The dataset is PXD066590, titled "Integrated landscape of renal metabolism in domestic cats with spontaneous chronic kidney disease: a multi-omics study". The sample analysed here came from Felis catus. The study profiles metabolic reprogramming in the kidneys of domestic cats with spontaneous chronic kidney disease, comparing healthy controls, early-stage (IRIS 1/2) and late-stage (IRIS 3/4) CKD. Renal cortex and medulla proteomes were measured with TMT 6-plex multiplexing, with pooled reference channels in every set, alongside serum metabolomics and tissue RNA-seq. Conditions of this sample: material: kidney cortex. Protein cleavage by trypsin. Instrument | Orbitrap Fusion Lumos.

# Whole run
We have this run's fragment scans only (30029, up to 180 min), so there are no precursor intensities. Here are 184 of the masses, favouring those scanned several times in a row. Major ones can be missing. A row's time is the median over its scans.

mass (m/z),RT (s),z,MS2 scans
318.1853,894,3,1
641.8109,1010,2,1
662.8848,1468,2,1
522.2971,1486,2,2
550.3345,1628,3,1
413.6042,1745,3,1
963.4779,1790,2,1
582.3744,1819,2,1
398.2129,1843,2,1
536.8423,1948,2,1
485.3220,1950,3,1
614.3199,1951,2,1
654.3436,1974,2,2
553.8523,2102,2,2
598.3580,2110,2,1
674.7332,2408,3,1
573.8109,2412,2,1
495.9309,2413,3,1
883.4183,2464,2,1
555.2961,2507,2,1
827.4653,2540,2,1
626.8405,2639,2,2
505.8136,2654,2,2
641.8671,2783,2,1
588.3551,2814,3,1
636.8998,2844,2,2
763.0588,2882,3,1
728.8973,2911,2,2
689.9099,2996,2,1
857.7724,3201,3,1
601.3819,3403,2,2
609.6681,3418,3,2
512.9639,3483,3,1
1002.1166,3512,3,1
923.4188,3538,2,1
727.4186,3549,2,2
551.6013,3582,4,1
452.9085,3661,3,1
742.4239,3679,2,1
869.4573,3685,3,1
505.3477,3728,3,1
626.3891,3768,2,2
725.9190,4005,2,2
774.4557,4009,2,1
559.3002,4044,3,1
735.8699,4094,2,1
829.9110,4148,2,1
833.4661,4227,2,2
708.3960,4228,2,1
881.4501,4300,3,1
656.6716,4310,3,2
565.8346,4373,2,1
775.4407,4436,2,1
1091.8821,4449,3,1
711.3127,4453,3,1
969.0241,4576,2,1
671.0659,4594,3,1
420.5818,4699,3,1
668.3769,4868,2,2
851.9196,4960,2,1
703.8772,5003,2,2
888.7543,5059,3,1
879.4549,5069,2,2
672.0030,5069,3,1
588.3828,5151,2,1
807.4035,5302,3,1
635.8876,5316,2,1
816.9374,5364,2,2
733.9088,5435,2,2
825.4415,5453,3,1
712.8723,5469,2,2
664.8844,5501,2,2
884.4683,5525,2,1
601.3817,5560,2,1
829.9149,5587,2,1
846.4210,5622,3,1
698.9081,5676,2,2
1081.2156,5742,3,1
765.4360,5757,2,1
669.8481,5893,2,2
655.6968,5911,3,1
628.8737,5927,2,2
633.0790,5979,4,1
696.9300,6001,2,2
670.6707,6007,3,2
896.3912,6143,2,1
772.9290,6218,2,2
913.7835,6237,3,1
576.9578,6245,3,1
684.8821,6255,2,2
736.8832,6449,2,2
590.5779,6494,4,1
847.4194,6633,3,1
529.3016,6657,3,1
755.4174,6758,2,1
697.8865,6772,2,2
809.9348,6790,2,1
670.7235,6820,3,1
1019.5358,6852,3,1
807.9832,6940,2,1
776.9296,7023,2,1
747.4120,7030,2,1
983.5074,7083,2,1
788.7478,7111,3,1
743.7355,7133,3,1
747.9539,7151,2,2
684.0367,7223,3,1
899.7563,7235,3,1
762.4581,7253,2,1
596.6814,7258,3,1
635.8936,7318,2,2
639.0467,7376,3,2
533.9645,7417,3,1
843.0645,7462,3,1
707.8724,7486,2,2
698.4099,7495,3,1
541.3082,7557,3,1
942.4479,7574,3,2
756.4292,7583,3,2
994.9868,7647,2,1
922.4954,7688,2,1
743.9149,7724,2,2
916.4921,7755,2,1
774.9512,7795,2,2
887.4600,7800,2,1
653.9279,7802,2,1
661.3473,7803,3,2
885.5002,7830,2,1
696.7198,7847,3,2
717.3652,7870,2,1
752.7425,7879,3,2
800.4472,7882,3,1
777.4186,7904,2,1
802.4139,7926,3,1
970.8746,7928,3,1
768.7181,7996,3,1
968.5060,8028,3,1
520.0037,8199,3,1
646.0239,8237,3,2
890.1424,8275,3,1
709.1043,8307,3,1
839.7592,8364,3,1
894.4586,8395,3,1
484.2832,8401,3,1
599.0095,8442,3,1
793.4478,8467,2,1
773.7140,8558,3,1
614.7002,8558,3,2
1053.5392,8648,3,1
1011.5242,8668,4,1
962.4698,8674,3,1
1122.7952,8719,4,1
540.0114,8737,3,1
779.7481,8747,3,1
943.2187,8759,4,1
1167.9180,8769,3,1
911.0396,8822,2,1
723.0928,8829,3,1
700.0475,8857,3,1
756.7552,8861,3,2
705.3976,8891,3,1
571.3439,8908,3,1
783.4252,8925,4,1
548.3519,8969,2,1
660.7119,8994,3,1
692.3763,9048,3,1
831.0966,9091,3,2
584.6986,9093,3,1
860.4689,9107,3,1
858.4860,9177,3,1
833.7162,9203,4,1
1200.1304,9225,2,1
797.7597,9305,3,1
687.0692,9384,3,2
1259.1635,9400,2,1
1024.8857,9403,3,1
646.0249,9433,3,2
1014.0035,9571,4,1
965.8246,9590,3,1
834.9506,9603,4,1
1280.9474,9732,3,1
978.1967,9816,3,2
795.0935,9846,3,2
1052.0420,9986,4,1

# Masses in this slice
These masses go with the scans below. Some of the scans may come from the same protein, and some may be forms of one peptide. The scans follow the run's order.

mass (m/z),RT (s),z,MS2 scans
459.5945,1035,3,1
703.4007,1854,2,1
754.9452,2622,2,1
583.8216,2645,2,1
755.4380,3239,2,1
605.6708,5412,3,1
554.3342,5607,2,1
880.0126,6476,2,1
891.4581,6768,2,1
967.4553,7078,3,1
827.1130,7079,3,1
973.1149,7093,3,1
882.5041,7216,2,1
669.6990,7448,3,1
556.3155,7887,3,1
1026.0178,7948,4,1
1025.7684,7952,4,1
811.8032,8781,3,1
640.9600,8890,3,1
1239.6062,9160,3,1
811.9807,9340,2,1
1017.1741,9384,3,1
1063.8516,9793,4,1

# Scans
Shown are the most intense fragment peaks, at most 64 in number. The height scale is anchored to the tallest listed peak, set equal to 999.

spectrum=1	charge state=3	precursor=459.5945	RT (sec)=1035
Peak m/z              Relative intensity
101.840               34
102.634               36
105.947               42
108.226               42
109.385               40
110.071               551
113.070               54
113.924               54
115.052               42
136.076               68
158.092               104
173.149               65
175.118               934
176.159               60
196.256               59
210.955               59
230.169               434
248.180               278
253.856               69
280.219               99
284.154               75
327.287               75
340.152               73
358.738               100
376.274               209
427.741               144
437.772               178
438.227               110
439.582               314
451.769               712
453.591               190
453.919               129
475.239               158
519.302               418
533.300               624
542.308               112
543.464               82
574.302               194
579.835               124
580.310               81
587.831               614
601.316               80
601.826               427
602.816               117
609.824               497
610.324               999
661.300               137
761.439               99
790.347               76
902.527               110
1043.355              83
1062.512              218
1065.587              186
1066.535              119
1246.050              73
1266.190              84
Matched peaks: Imm-H = 110.07, Imm-Y = 136.08, y1-NH3 = 158.09, y1 = 175.12, cleaved tag = 230.17, b2²⁺ = 358.74, b4²⁺ = 451.77, parent-H2O³⁺ = 453.59, parent-NH3³⁺ = 453.92, y3 = 475.24, b5²⁺ = 533.30, b6²⁺ = 601.83, y5 = 661.30, y6 = 790.35, b4 = 902.53, b5 = 1065.59
Peptide: (+229.16)-K(+229.16)EGEYHR 95%

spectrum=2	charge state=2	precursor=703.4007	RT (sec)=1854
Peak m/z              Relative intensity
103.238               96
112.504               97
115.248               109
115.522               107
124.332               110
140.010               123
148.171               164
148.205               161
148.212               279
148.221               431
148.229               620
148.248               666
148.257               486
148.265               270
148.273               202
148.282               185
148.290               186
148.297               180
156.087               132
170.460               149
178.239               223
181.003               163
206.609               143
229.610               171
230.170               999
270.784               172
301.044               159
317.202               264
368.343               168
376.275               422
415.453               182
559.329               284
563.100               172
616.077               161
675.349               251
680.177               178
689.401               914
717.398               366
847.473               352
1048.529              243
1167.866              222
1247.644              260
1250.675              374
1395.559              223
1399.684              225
Matched peaks: cleaved tag = 230.17, b1 = 317.20, y1 = 376.28, b3 = 559.33, y4 = 689.40, b5 = 717.40, y6 = 847.47
Peptide: (+229.16)-SLESAPSEK(+229.16) 95%

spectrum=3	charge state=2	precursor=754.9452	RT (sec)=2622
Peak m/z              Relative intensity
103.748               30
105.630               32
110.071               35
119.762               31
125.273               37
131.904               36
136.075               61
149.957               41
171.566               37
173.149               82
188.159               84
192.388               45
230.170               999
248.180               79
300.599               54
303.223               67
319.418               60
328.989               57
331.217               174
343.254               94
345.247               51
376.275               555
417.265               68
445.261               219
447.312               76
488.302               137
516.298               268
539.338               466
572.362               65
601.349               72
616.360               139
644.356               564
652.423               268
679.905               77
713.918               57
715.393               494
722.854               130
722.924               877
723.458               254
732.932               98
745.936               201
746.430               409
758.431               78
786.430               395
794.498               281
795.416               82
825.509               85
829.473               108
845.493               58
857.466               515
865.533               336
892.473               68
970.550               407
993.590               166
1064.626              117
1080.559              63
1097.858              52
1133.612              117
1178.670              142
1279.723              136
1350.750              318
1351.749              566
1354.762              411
Matched peaks: Imm-Y = 136.08, cleaved tag = 230.17, a1 = 303.22, b1 = 331.22, y1 = 376.28, a2 = 417.27, b2 = 445.26, a3 = 488.30, b3 = 516.30, y2 = 539.34, a4 = 616.36, b4 = 644.36, y3 = 652.42, b5 = 715.39, y4 = 723.46, parent-H2O²⁺ = 745.94, parent-NH3²⁺ = 746.43, a6 = 758.43, b6 = 786.43, y5 = 794.50, a7 = 829.47, b7 = 857.47, y6 = 865.53, b8 = 970.55, y7 = 993.59, y8 = 1064.63, b9 = 1133.61, y9 = 1178.67
Peptide: (+229.16)-TNAQAAALYK(+229.16) 99%

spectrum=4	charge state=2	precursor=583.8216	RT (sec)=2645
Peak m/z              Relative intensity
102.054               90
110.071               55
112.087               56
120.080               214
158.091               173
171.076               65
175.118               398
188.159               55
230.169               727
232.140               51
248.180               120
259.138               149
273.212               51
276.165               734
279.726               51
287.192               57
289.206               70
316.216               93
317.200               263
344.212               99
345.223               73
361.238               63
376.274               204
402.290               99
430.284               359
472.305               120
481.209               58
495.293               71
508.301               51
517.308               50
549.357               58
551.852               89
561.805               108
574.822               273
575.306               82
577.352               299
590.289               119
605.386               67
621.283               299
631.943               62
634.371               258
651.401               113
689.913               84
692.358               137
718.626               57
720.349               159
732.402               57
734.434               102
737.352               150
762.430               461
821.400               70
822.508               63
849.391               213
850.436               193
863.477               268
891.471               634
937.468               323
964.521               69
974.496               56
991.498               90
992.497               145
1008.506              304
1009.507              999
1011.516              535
Matched peaks: Imm-E = 102.05, Imm-R-NH3 = 112.09, Imm-F = 120.08, y1-NH3 = 158.09, y1 = 175.12, cleaved tag = 230.17, y2-NH3 = 259.14, y2 = 276.17, a1 = 289.21, b1 = 317.20, a2 = 402.29, b2 = 430.28, a3 = 549.36, parent-NH3²⁺ = 575.31, b3 = 577.35, y5 = 590.29, b4 = 634.37, a5 = 734.43, y6 = 737.35, b5 = 762.43, y7 = 850.44, a6 = 863.48, b6 = 891.47
Peptide: (+229.16)-SLFGQETR 99%

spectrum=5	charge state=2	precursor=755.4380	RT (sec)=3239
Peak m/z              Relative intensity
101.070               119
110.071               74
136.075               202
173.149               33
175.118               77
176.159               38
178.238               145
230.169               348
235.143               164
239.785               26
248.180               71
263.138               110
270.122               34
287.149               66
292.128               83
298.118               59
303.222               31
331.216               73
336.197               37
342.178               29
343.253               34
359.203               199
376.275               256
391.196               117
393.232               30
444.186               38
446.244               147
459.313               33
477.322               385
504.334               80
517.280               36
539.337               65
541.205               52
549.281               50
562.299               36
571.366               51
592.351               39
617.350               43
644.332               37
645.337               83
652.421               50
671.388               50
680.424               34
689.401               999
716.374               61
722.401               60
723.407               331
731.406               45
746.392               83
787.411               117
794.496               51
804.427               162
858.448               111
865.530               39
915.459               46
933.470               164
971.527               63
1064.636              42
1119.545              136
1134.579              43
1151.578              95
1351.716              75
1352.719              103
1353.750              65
Against scan 3, the neutral mass is about 0.99 Da heavier. The peaks in common include that scan's b1, y1, y2, y3, y5, y6 and y8. Shifted by that mass: scan 3's b2 to 446.24, b3 to 517.28, b4 to 645.34, b5 to 716.37, b6 to 787.41.
Matched peaks: Imm-Q = 101.07, Imm-Y = 136.08, cleaved tag = 230.17, a1 = 303.22, b1 = 331.22, int. AQAA = 342.18, y1 = 376.28, b2 = 446.24, b3 = 517.28, y2 = 539.34, b4 = 645.34, y3 = 652.42, b5 = 716.37, b6 = 787.41, y5 = 794.50, b7 = 858.45, y6 = 865.53, b8 = 971.53, y8 = 1064.64
Peptide: (+229.16)-TN(+0.98)AQAAALYK(+229.16) 99%

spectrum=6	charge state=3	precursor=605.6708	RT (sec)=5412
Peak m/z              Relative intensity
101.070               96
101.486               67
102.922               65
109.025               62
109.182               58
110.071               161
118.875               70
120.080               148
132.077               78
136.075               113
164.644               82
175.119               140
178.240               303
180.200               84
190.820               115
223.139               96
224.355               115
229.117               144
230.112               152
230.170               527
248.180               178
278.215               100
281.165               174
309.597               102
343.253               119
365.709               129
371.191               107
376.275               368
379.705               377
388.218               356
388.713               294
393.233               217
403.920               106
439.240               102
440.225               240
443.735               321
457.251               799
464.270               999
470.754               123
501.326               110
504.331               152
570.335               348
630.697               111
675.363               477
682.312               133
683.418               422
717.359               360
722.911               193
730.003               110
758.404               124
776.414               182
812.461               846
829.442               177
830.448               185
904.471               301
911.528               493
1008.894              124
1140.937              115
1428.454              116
Matched peaks: Imm-Q = 101.07, Imm-Y = 136.08, y1 = 175.12, int. VE = 229.12, int. TQ = 230.11, cleaved tag = 230.17, b1 = 393.23, y4-H2O = 439.24, y4-NH3 = 440.23, y4 = 457.25, b2 = 464.27, y5 = 570.34, b4 = 675.36, y6 = 683.42, b5-H2O = 758.40, b5 = 776.41, y7 = 812.46, b6 = 904.47, y8 = 911.53
Peptide: (+229.16)-YAPNTQVEILPQGR 99%

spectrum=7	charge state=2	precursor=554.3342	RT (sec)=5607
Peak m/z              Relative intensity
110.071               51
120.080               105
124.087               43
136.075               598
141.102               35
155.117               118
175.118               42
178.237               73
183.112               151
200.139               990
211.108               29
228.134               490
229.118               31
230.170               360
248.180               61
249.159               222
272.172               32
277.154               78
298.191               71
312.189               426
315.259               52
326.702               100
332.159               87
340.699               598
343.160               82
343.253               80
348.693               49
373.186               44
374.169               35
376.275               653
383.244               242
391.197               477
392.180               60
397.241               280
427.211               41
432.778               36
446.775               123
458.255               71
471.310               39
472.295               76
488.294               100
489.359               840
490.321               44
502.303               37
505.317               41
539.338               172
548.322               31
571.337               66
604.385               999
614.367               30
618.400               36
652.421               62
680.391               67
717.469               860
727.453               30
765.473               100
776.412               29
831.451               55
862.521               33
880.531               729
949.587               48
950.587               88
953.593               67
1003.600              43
Matched peaks: Imm-Y = 136.08, a2 = 200.14, b2-NH3 = 211.11, b2 = 228.13, int. LD = 229.12, cleaved tag = 230.17, int. LY-CO = 249.16, int. LY = 277.15, b3-H2O = 373.19, b3-NH3 = 374.17, y1 = 376.28, b3 = 391.20, int. YLD = 392.18, y2 = 489.36, y3 = 604.39, y4 = 717.47, y5-H2O = 862.52, y5 = 880.53
Peptide: NLYLDLK(+229.16) 98%

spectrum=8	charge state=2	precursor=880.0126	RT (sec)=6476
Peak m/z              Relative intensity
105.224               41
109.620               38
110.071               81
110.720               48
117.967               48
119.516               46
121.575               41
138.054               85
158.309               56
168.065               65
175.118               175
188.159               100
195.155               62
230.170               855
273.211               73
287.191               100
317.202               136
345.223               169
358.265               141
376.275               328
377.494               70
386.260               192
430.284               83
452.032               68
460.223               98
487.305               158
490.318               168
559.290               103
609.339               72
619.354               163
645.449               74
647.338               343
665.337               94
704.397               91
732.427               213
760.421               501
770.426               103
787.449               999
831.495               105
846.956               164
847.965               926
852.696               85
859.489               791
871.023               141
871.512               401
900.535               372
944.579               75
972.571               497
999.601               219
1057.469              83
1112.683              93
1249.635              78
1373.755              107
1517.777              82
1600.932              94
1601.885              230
Matched peaks: cleaved tag = 230.17, b1 = 287.19, a2 = 358.27, y1 = 376.28, b2 = 386.26, b3 = 487.31, y2 = 490.32, y3 = 619.35, b4 = 647.34, a5 = 732.43, b5 = 760.42, y5-NH3 = 770.43, y5 = 787.45, a6 = 831.50, b6 = 859.49, y6 = 900.54, a7 = 944.58, b7 = 972.57, y7 = 999.60, y8 = 1112.68, y10 = 1373.76
Peptide: (+229.16)-GVTC(+57.02)IVLPAENK(+229.16) 99%

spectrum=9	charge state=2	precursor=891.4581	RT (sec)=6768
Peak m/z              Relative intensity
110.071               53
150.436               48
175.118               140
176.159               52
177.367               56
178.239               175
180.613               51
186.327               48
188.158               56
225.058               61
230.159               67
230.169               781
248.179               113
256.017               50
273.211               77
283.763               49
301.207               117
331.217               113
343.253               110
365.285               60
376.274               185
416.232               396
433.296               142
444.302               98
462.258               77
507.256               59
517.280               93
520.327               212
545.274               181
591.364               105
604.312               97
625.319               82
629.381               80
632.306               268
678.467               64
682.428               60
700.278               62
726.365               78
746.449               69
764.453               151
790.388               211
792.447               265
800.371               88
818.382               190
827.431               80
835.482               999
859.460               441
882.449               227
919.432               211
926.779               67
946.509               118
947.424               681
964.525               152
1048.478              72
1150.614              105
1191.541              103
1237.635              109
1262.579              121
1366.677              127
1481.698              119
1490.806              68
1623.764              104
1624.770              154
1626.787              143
Matched peaks: cleaved tag = 230.17, a1 = 273.21, b1 = 301.21, y1 = 376.27, b2 = 416.23, y2 = 433.30, a3 = 517.28, y3 = 520.33, b3 = 545.27, y4 = 591.36, a4 = 604.31, b4 = 632.31, a5 = 790.39, b5-H2O = 800.37, b5 = 818.38, y6 = 835.48, parent-H2O²⁺ = 882.45, a6 = 919.43, y7-H2O = 946.51, b6 = 947.42, y7 = 964.53, y8 = 1150.61, b8 = 1191.54, y9 = 1237.64, b9 = 1262.58, y10 = 1366.68, y11 = 1481.70
Peptide: (+229.16)-ADESWEPFASGK(+229.16) 99%

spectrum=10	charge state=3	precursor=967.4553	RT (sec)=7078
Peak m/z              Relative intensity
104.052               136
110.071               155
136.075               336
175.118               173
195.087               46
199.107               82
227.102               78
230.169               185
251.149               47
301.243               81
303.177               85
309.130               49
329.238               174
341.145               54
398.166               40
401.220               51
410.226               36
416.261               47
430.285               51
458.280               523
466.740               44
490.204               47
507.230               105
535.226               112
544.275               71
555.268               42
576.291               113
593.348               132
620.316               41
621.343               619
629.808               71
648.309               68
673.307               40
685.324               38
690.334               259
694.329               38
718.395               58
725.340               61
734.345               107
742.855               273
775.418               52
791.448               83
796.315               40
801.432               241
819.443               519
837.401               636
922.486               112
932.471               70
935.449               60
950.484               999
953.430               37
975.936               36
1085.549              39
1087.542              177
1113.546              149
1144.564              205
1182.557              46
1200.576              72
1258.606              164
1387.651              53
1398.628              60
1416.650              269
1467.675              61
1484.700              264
Matched peaks: Imm-M = 104.05, Imm-H = 110.07, Imm-Y = 136.08, y1 = 175.12, int. GH = 195.09, int. PT = 199.11, int. PE = 227.10, cleaved tag = 230.17, int. HL = 251.15, a1 = 301.24, y2 = 303.18, int. NGH = 309.13, b1 = 329.24, int. PEN = 341.15, int. PENG = 398.17, y3 = 416.26, a2 = 430.29, b2 = 458.28, int. PENGH = 535.23, y8²⁺ = 544.28, y4 = 576.29, a3 = 593.35, b3 = 621.34, y10²⁺ = 629.81, int. PENGHL = 648.31, y5-NH3 = 673.31, y11-H2O²⁺ = 685.32, y5 = 690.33, y11²⁺ = 694.33, b4 = 718.40, y12-NH3²⁺ = 734.35, y12²⁺ = 742.86, a5 = 791.45, b5-H2O = 801.43, b5 = 819.44, y6 = 837.40, a6 = 922.49, b6-H2O = 932.47, b6 = 950.48, b15²⁺ = 975.94, a7 = 1085.55, y8 = 1087.54, b7 = 1113.55, y9 = 1144.56, b8-H2O = 1182.56, b8 = 1200.58, y10 = 1258.61, y11 = 1387.65, b10 = 1416.65, y12-NH3 = 1467.68, y12 = 1484.70
Peptide: (+229.16)-VEYPTMYSTDPENGHLFNC(+57.02)IQR 99%

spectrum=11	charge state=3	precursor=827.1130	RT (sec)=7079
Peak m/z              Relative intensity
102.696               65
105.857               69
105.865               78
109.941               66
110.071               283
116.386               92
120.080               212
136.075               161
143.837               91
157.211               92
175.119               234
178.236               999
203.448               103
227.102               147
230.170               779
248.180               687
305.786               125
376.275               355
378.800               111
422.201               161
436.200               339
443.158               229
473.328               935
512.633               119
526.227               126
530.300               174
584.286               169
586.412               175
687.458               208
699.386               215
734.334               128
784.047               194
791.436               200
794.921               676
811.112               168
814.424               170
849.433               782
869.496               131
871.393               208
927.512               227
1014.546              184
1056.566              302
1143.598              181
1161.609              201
Matched peaks: Imm-F = 120.08, Imm-Y = 136.08, cleaved tag = 230.17, y1 = 376.28, y2 = 473.33, y3 = 586.41, y4 = 687.46, b6 = 814.42, b7 = 927.51, b8 = 1014.55, b9-H2O = 1143.60, b9 = 1161.61
Peptide: (+229.16)-QGPSQSLSFPENYQTLPK(+229.16) 90%

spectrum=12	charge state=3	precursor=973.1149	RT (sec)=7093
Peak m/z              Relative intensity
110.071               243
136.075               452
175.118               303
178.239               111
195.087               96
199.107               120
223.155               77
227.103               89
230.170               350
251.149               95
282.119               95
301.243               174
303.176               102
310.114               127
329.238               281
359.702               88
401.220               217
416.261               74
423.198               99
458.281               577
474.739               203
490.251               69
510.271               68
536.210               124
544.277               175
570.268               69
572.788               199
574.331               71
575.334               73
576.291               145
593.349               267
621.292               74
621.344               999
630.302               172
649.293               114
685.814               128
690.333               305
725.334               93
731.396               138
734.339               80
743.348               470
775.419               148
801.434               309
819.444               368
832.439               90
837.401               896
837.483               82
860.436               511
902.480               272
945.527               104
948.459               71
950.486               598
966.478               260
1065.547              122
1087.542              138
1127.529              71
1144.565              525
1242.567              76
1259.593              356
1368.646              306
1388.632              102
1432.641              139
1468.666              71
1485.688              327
Relative to scan 10, this peptide measures about 16.98 Da heavier. Shared peaks include scan 10's y2, y3, y4, y5, y6, y8, y8²⁺ and y9.
Matched peaks: Imm-H = 110.07, Imm-Y = 136.08, y1 = 175.12, int. GH = 195.09, int. PT = 199.11, int. HL-CO = 223.16, int. PE = 227.10, cleaved tag = 230.17, int. HL = 251.15, a1 = 301.24, y2 = 303.18, int. N(+0.98)GH = 310.11, b1 = 329.24, y3 = 416.26, int. N(+0.98)GHL = 423.20, b2 = 458.28, int. PEN(+0.98)GH = 536.21, y8²⁺ = 544.28, y9²⁺ = 572.79, y4 = 576.29, a3 = 593.35, b3 = 621.34, y10²⁺ = 630.30, int. PEN(+0.98)GHL = 649.29, y11-H2O²⁺ = 685.81, y5 = 690.33, y12-H2O²⁺ = 734.34, y12²⁺ = 743.35, b5-H2O = 801.43, b5 = 819.44, y6 = 837.40, b6-CH4SO = 902.48, y7 = 950.49, b6 = 966.48, b7-CH4SO = 1065.55, y8 = 1087.54, y9-NH3 = 1127.53, y9 = 1144.57, y10-NH3 = 1242.57, y10 = 1259.59, b10-CH4SO = 1368.65, y11 = 1388.63, b10 = 1432.64, y12-NH3 = 1468.67, y12 = 1485.69
Peptide: (+229.16)-VEYPTM(+15.99)YSTDPEN(+0.98)GHLFNC(+57.02)IQR 99%

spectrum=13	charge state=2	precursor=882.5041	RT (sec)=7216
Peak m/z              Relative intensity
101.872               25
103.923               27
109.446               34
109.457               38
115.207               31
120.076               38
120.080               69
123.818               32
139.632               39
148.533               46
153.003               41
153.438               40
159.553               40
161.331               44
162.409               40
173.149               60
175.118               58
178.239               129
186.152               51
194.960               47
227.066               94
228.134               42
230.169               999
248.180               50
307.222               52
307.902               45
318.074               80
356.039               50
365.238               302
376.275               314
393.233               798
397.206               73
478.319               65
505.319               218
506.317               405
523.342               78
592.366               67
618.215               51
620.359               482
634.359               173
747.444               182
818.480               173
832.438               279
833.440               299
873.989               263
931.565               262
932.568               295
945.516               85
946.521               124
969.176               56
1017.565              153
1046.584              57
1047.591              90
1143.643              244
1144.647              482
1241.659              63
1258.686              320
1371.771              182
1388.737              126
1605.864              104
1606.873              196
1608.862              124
Matched peaks: cleaved tag = 230.17, y1 = 376.28, y2 = 505.32, y3 = 634.36, y4 = 747.44, y5 = 818.48, parent-NH3²⁺ = 873.99, b4 = 946.52, b5 = 1017.57, b8 = 1388.74
Peptide: (+229.16)-EDK(+229.16)DAIEEK(+229.16) 75%

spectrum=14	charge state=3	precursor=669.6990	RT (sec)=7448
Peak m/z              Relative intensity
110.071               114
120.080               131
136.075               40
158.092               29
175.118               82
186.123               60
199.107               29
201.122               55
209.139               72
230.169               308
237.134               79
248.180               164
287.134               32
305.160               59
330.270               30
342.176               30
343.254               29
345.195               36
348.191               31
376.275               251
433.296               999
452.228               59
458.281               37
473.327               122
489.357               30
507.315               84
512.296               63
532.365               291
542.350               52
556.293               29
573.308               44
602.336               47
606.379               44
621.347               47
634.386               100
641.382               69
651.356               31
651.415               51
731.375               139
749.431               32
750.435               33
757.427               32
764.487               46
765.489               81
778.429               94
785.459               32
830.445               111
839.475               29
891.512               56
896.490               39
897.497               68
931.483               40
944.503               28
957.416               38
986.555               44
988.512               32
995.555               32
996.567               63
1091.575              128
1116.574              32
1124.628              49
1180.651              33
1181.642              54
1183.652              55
Matched peaks: cleaved tag = 230.17, b1 = 345.20, y1 = 376.28, y2 = 507.32, b4 = 602.34, y3 = 606.38, b5 = 731.38, y5 = 778.43, b6 = 830.45, y6 = 891.51, b7 = 931.48, b8 = 988.51, b9 = 1116.57
Peptide: (+229.16)-DGSLEVTGQLGDVMK(+229.16) 99%

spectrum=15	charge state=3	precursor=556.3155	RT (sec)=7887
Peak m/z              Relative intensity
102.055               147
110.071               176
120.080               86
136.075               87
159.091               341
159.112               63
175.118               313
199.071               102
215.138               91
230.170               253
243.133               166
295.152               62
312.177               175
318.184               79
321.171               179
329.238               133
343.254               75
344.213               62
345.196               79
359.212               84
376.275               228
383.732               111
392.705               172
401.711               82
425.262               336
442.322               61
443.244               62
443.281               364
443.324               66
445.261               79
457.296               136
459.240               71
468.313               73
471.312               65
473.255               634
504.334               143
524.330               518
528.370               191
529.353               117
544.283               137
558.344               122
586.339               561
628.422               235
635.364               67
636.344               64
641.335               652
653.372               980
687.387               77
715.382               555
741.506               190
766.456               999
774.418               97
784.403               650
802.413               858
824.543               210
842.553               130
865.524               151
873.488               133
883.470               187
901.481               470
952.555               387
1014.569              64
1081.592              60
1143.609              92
Matched peaks: Imm-E = 102.06, Imm-H = 110.07, y1 = 175.12, int. LE-CO = 215.14, cleaved tag = 230.17, int. LE = 243.13, y2-NH3 = 295.15, y2 = 312.18, y5-H2O²⁺ = 318.18, b1 = 345.20, y6²⁺ = 383.73, y3 = 425.26, a2 = 445.26, b2 = 473.26, y4 = 524.33, a3 = 558.34, b3 = 586.34, y5-H2O = 635.36, y5-NH3 = 636.34, y5 = 653.37, a4 = 687.39, b4 = 715.38, y6 = 766.46, a5 = 774.42, b5-H2O = 784.40, b5 = 802.41, y7 = 865.52, a6 = 873.49, b6-H2O = 883.47, b6 = 901.48, y8 = 952.56, b7 = 1014.57, y9 = 1081.59, b8 = 1143.61
Peptide: (+229.16)-DQLESVLEVLHR 99%
Another precursor seems to contribute: (+229.16)-VVTVLTWPGTNPR, 3+, precursor 556.99. Ions: b3 = 529.35, y5 = 544.28, b4 = 628.42, y6 = 641.34, b5 = 741.51, b6 = 842.55

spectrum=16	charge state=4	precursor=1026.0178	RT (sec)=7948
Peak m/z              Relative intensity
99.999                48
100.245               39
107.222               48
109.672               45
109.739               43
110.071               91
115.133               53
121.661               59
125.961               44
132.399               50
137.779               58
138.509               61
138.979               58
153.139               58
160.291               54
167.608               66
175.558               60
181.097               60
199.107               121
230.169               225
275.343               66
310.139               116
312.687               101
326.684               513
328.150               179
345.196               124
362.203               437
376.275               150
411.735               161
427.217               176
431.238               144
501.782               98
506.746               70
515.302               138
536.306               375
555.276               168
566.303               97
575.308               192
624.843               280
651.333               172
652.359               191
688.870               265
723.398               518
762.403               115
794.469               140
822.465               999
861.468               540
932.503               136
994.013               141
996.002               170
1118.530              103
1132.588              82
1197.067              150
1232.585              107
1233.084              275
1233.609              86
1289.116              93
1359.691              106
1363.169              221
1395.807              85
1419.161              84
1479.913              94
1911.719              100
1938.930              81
Matched peaks: Imm-H = 110.07, int. PT-H2O = 181.10, int. PT = 199.11, cleaved tag = 230.17, int. PTE-H2O = 310.14, b4²⁺ = 326.68, int. PTE = 328.15, b1 = 345.20, b5²⁺ = 362.20, y1 = 376.28, b6²⁺ = 411.74, int. VPTE = 427.22, y5²⁺ = 431.24, b8-H2O²⁺ = 501.78, b3 = 515.30, y2 = 536.31, int. PTEVQ = 555.28, b9-H2O²⁺ = 566.30, b9²⁺ = 575.31, b10²⁺ = 624.84, y3 = 651.33, b4 = 652.36, b11²⁺ = 688.87, b5 = 723.40, b12²⁺ = 762.40, a6 = 794.47, b6 = 822.47, y5 = 861.47, y6 = 932.50, y13²⁺ = 996.00, y8 = 1132.59, y17²⁺ = 1197.07, y18²⁺ = 1232.59, y18²⁺ isotope = 1233.08, y29³⁺ = 1233.61, y19²⁺ = 1289.12, b21-NH3²⁺ = 1363.17
Peptide: (+229.16)-N(+0.98)GLHAVPTEVQFLAGTEDK(+229.16)DC(+57.02)PEAEAPLDC(+57.02)K(+229.16) as its M+1 isotope 90%

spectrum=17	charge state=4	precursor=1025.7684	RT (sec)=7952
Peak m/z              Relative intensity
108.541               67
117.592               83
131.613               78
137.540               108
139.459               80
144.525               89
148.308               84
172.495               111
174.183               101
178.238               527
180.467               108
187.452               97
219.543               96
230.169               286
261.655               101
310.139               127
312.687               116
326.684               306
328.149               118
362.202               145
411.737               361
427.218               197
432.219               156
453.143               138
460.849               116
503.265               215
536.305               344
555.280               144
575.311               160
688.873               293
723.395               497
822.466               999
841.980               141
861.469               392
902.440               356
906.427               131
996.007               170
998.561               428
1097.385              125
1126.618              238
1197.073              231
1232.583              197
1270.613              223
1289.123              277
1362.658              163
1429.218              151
Matched peaks: cleaved tag = 230.17, int. PTE-H2O = 310.14, b4²⁺ = 326.68, int. PTE = 328.15, b5²⁺ = 362.20, b6²⁺ = 411.74, int. VPTE = 427.22, y2 = 536.31, int. PTEVQ = 555.28, b9²⁺ = 575.31, b11²⁺ = 688.87, b5 = 723.40, b6 = 822.47, y5 = 861.47, y13²⁺ = 996.01, y17²⁺ = 1197.07, y18²⁺ = 1232.58, y19²⁺ = 1289.12, y20²⁺ = 1362.66
Peptide: (+229.16)-N(+0.98)GLHAVPTEVQFLAGTEDK(+229.16)DC(+57.02)PEAEAPLDC(+57.02)K(+229.16) 80%

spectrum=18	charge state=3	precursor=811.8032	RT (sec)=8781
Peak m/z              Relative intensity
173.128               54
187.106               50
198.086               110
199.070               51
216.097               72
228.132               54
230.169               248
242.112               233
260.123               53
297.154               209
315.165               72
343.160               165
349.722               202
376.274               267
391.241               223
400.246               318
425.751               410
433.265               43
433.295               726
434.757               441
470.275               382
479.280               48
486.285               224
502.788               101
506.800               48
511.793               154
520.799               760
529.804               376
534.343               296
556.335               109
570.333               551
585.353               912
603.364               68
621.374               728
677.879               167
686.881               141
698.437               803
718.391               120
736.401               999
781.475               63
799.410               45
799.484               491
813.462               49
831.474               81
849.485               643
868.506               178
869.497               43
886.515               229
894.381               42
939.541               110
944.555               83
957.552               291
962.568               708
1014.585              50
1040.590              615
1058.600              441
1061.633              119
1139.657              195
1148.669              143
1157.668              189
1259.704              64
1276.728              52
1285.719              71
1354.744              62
Matched peaks: int. SV = 187.11, int. QS-H2O = 198.09, int. QS = 216.10, int. VQ = 228.13, cleaved tag = 230.17, int. TSA-H2O = 242.11, int. TSA = 260.12, int. VQS-H2O = 297.15, int. VQS = 315.17, y1 = 376.27, y2 = 433.30, b4 = 486.29, y3 = 534.34, b5 = 585.35, y4-H2O = 603.36, y4 = 621.37, b6 = 698.44, y5-H2O = 718.39, y5 = 736.40, b7-H2O = 781.48, b7 = 799.48, y6-H2O = 831.47, y6 = 849.49, b8-H2O = 868.51, b8 = 886.52, b9-H2O = 939.54, y7-H2O = 944.56, b9 = 957.55, y7 = 962.57, b10-H2O = 1040.59, b10 = 1058.60, y8 = 1061.63, b11-H2O = 1139.66, y9 = 1148.67, b11 = 1157.67, y10-NH3 = 1259.70, y10 = 1276.73, b12 = 1285.72, b13-H2O = 1354.74
Peptide: (+229.16)-AGGAVLTSATVQSVLLDSTGK(+229.16) 99%

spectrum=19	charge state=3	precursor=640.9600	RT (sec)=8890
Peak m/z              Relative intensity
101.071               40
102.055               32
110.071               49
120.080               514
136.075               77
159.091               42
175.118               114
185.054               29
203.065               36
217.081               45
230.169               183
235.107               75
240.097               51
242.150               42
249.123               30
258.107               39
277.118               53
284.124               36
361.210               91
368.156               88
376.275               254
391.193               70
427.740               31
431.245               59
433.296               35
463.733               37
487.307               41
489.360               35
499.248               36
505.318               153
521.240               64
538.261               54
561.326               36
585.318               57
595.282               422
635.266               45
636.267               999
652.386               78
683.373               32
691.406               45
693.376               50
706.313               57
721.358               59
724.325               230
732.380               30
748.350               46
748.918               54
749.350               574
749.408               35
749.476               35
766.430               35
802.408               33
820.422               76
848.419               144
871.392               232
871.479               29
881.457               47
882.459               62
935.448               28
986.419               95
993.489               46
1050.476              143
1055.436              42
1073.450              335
Matched peaks: Imm-E = 102.06, Imm-F = 120.08, y1 = 175.12, int. SD-H2O = 185.05, int. SD = 203.07, int. SE = 217.08, cleaved tag = 230.17, int. FS = 235.11, int. FE-CO = 249.12, int. FE = 277.12, b1 = 361.21, y3 = 391.19, b2 = 521.24, y4 = 538.26, y5 = 595.28, b3 = 636.27, y6-H2O = 706.31, a4 = 721.36, y6 = 724.33, b4 = 749.35, a5 = 820.42, b5 = 848.42, y7 = 871.39, b6 = 935.45, y8 = 986.42, b7 = 1050.48, y9-H2O = 1055.44, y9 = 1073.45
Peptide: (+229.16)-MC(+57.02)DLVSDFEGFSER 99%

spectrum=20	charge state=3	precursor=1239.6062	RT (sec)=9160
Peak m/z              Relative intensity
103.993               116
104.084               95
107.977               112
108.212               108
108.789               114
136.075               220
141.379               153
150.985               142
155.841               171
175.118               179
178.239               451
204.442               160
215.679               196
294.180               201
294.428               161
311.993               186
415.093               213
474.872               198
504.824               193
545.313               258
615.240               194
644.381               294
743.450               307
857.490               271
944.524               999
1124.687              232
Matched peaks: Imm-Y = 136.08, y1 = 175.12, b3 = 545.31, b4 = 644.38, b5 = 743.45, b7 = 857.49, b8 = 944.52
Peptide: (+229.16)-VESVVGGSPLTYQFYLAAPWGAC(+57.02)YGASHDLDR as its M+1 isotope 60%

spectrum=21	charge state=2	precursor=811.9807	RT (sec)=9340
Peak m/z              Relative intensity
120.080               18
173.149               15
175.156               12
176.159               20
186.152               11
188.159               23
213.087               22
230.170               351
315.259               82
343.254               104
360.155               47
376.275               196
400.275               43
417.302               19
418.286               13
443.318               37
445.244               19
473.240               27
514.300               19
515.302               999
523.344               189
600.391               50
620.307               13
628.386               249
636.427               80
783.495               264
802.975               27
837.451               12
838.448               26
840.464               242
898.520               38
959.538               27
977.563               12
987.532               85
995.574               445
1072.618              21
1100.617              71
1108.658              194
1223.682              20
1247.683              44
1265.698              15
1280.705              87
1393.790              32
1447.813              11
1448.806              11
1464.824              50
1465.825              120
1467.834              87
Matched peaks: Imm-F = 120.08, int. PD = 213.09, cleaved tag = 230.17, a1 = 315.26, b1 = 343.25, int. PDF = 360.16, y1 = 376.28, b2 = 400.28, int. IPDF = 473.24, b3 = 515.30, y2 = 523.34, a4 = 600.39, int. PDFLF = 620.31, b4 = 628.39, y3 = 636.43, y4 = 783.50, parent-H2O²⁺ = 802.98, b6 = 840.46, y5 = 898.52, a7 = 959.54, y6-H2O = 977.56, b7 = 987.53, y6 = 995.57, a8 = 1072.62, b8 = 1100.62, y7 = 1108.66, y8 = 1223.68, b9 = 1247.68, y9 = 1280.71
Peptide: (+229.16)-LGDIPDFLFK(+229.16) 99%

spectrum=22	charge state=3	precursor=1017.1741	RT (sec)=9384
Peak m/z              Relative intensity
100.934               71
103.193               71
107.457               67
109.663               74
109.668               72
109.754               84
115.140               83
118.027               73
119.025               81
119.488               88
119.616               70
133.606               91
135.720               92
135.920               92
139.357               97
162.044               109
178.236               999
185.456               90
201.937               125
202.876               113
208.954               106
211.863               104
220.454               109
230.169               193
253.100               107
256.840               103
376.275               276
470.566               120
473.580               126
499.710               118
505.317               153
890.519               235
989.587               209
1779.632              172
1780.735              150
Matched peaks: cleaved tag = 230.17, y1 = 376.28, y2 = 505.32, b6 = 890.52, b7 = 989.59
Peptide: (+229.16)-STM(+15.99)IVLVPTC(+57.02)YEWFEEWQEK(+229.16) 60%

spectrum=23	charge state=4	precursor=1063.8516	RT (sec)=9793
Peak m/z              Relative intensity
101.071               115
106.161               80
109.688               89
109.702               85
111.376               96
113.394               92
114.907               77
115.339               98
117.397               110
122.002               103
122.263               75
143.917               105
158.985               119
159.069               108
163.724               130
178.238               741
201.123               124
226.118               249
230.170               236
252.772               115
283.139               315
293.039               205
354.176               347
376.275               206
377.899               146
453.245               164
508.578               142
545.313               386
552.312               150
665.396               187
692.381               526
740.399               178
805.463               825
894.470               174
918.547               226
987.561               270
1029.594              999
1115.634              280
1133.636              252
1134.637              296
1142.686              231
Matched peaks: Imm-Q = 101.07, int. LS = 201.12, int. QP = 226.12, cleaved tag = 230.17, int. QPG = 283.14, int. QPQ = 354.18, int. PGQAV = 453.25, b3 = 545.31, int. PGQAVV = 552.31, b4 = 692.38, b5 = 805.46, b6 = 918.55, b7-H2O = 987.56, y9 = 1029.59, b8-H2O = 1115.63, b8 = 1133.64, b8 isotope = 1134.64, y10 = 1142.69
Peptide: (+229.16)-SLDFILSQPQPGQAVVIIIGGAQEALYAIPGTHHLVLR as its M+1 isotope 60%

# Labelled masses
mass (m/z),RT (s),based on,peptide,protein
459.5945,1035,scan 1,(+229.16)-K(+229.16)EGEYHR,SLC13A3
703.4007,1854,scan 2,(+229.16)-SLESAPSEK(+229.16),SLC22A13
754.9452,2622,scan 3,(+229.16)-TNAQAAALYK(+229.16),CAPG
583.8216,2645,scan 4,(+229.16)-SLFGQETR,SLC13A3
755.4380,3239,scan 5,(+229.16)-TN(+0.98)AQAAALYK(+229.16),CAPG
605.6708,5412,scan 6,(+229.16)-YAPNTQVEILPQGR,CAPG
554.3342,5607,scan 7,NLYLDLK(+229.16),RETSAT
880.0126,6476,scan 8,(+229.16)-GVTC(+57.02)IVLPAENK(+229.16),LONP1
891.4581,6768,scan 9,(+229.16)-ADESWEPFASGK(+229.16),TTR
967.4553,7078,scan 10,(+229.16)-VEYPTMYSTDPENGHLFNC(+57.02)IQR,MGST3
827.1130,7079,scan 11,(+229.16)-QGPSQSLSFPENYQTLPK(+229.16),PLEKHA5
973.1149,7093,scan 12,(+229.16)-VEYPTM(+15.99)YSTDPEN(+0.98)GHLFNC(+57.02)IQR,MGST3
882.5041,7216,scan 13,(+229.16)-EDK(+229.16)DAIEEK(+229.16) (uncertain),"LONP1, if the peptide is right"
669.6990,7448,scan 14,(+229.16)-DGSLEVTGQLGDVMK(+229.16),LONP1
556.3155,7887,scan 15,(+229.16)-DQLESVLEVLHR,PLEKHA5
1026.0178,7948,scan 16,(+229.16)-N(+0.98)GLHAVPTEVQFLAGTEDK(+229.16)DC(+57.02)PEAEAPLDC(+57.02)K(+229.16) as its M+1 isotope,SLC13A3
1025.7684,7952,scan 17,(+229.16)-N(+0.98)GLHAVPTEVQFLAGTEDK(+229.16)DC(+57.02)PEAEAPLDC(+57.02)K(+229.16) (uncertain),"SLC13A3, if the peptide is right"
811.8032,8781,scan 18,(+229.16)-AGGAVLTSATVQSVLLDSTGK(+229.16),RETSAT
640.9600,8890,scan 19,(+229.16)-MC(+57.02)DLVSDFEGFSER,ADSS2
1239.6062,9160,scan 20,(+229.16)-VESVVGGSPLTYQFYLAAPWGAC(+57.02)YGASHDLDR as its M+1 isotope (uncertain),"RETSAT, if the peptide is right"
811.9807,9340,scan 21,(+229.16)-LGDIPDFLFK(+229.16),LIPA
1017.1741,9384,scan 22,(+229.16)-STM(+15.99)IVLVPTC(+57.02)YEWFEEWQEK(+229.16) (uncertain),"RETSAT, if the peptide is right"
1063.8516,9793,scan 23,(+229.16)-SLDFILSQPQPGQAVVIIIGGAQEALYAIPGTHHLVLR as its M+1 isotope (uncertain),"MOGAT3, if the peptide is right"

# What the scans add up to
- Scans 1, 4 and 16: 3 peptides of Solute carrier family 13 member 3 (SLC13A3, A0ABI7YIX1). These scans cover residues 161-168 and 185-222 of its 674 residues. Scan 17 may belong here too.
- Scans 3, 5 and 6: 2 peptides of Gelsolin-like domain-containing protein (CAPG, A0ABI7W0S4). These scans cover residues 274-283 and 352-365 of its 378 residues.
- Scans 7 and 18: 2 peptides of All-trans-retinol 13,14-reductase (RETSAT, A0ABI7W0M5). These scans cover residues 313-333 and 594-600 of its 611 residues. Scans 20 and 22 may belong here too.
- Scans 8 and 14: 2 peptides of Lon protease homolog, mitochondrial (LONP1, A0ABI7ZML1). These scans cover residues 798-812 and 907-918 of its 960 residues. Scan 13 may belong here too.
- Scans 11 and 15: 2 peptides of Pleckstrin homology domain containing A7 (PLEKHA5, A0ABI7XND1). These scans cover residues 505-522 and 767-778 of its 1344 residues.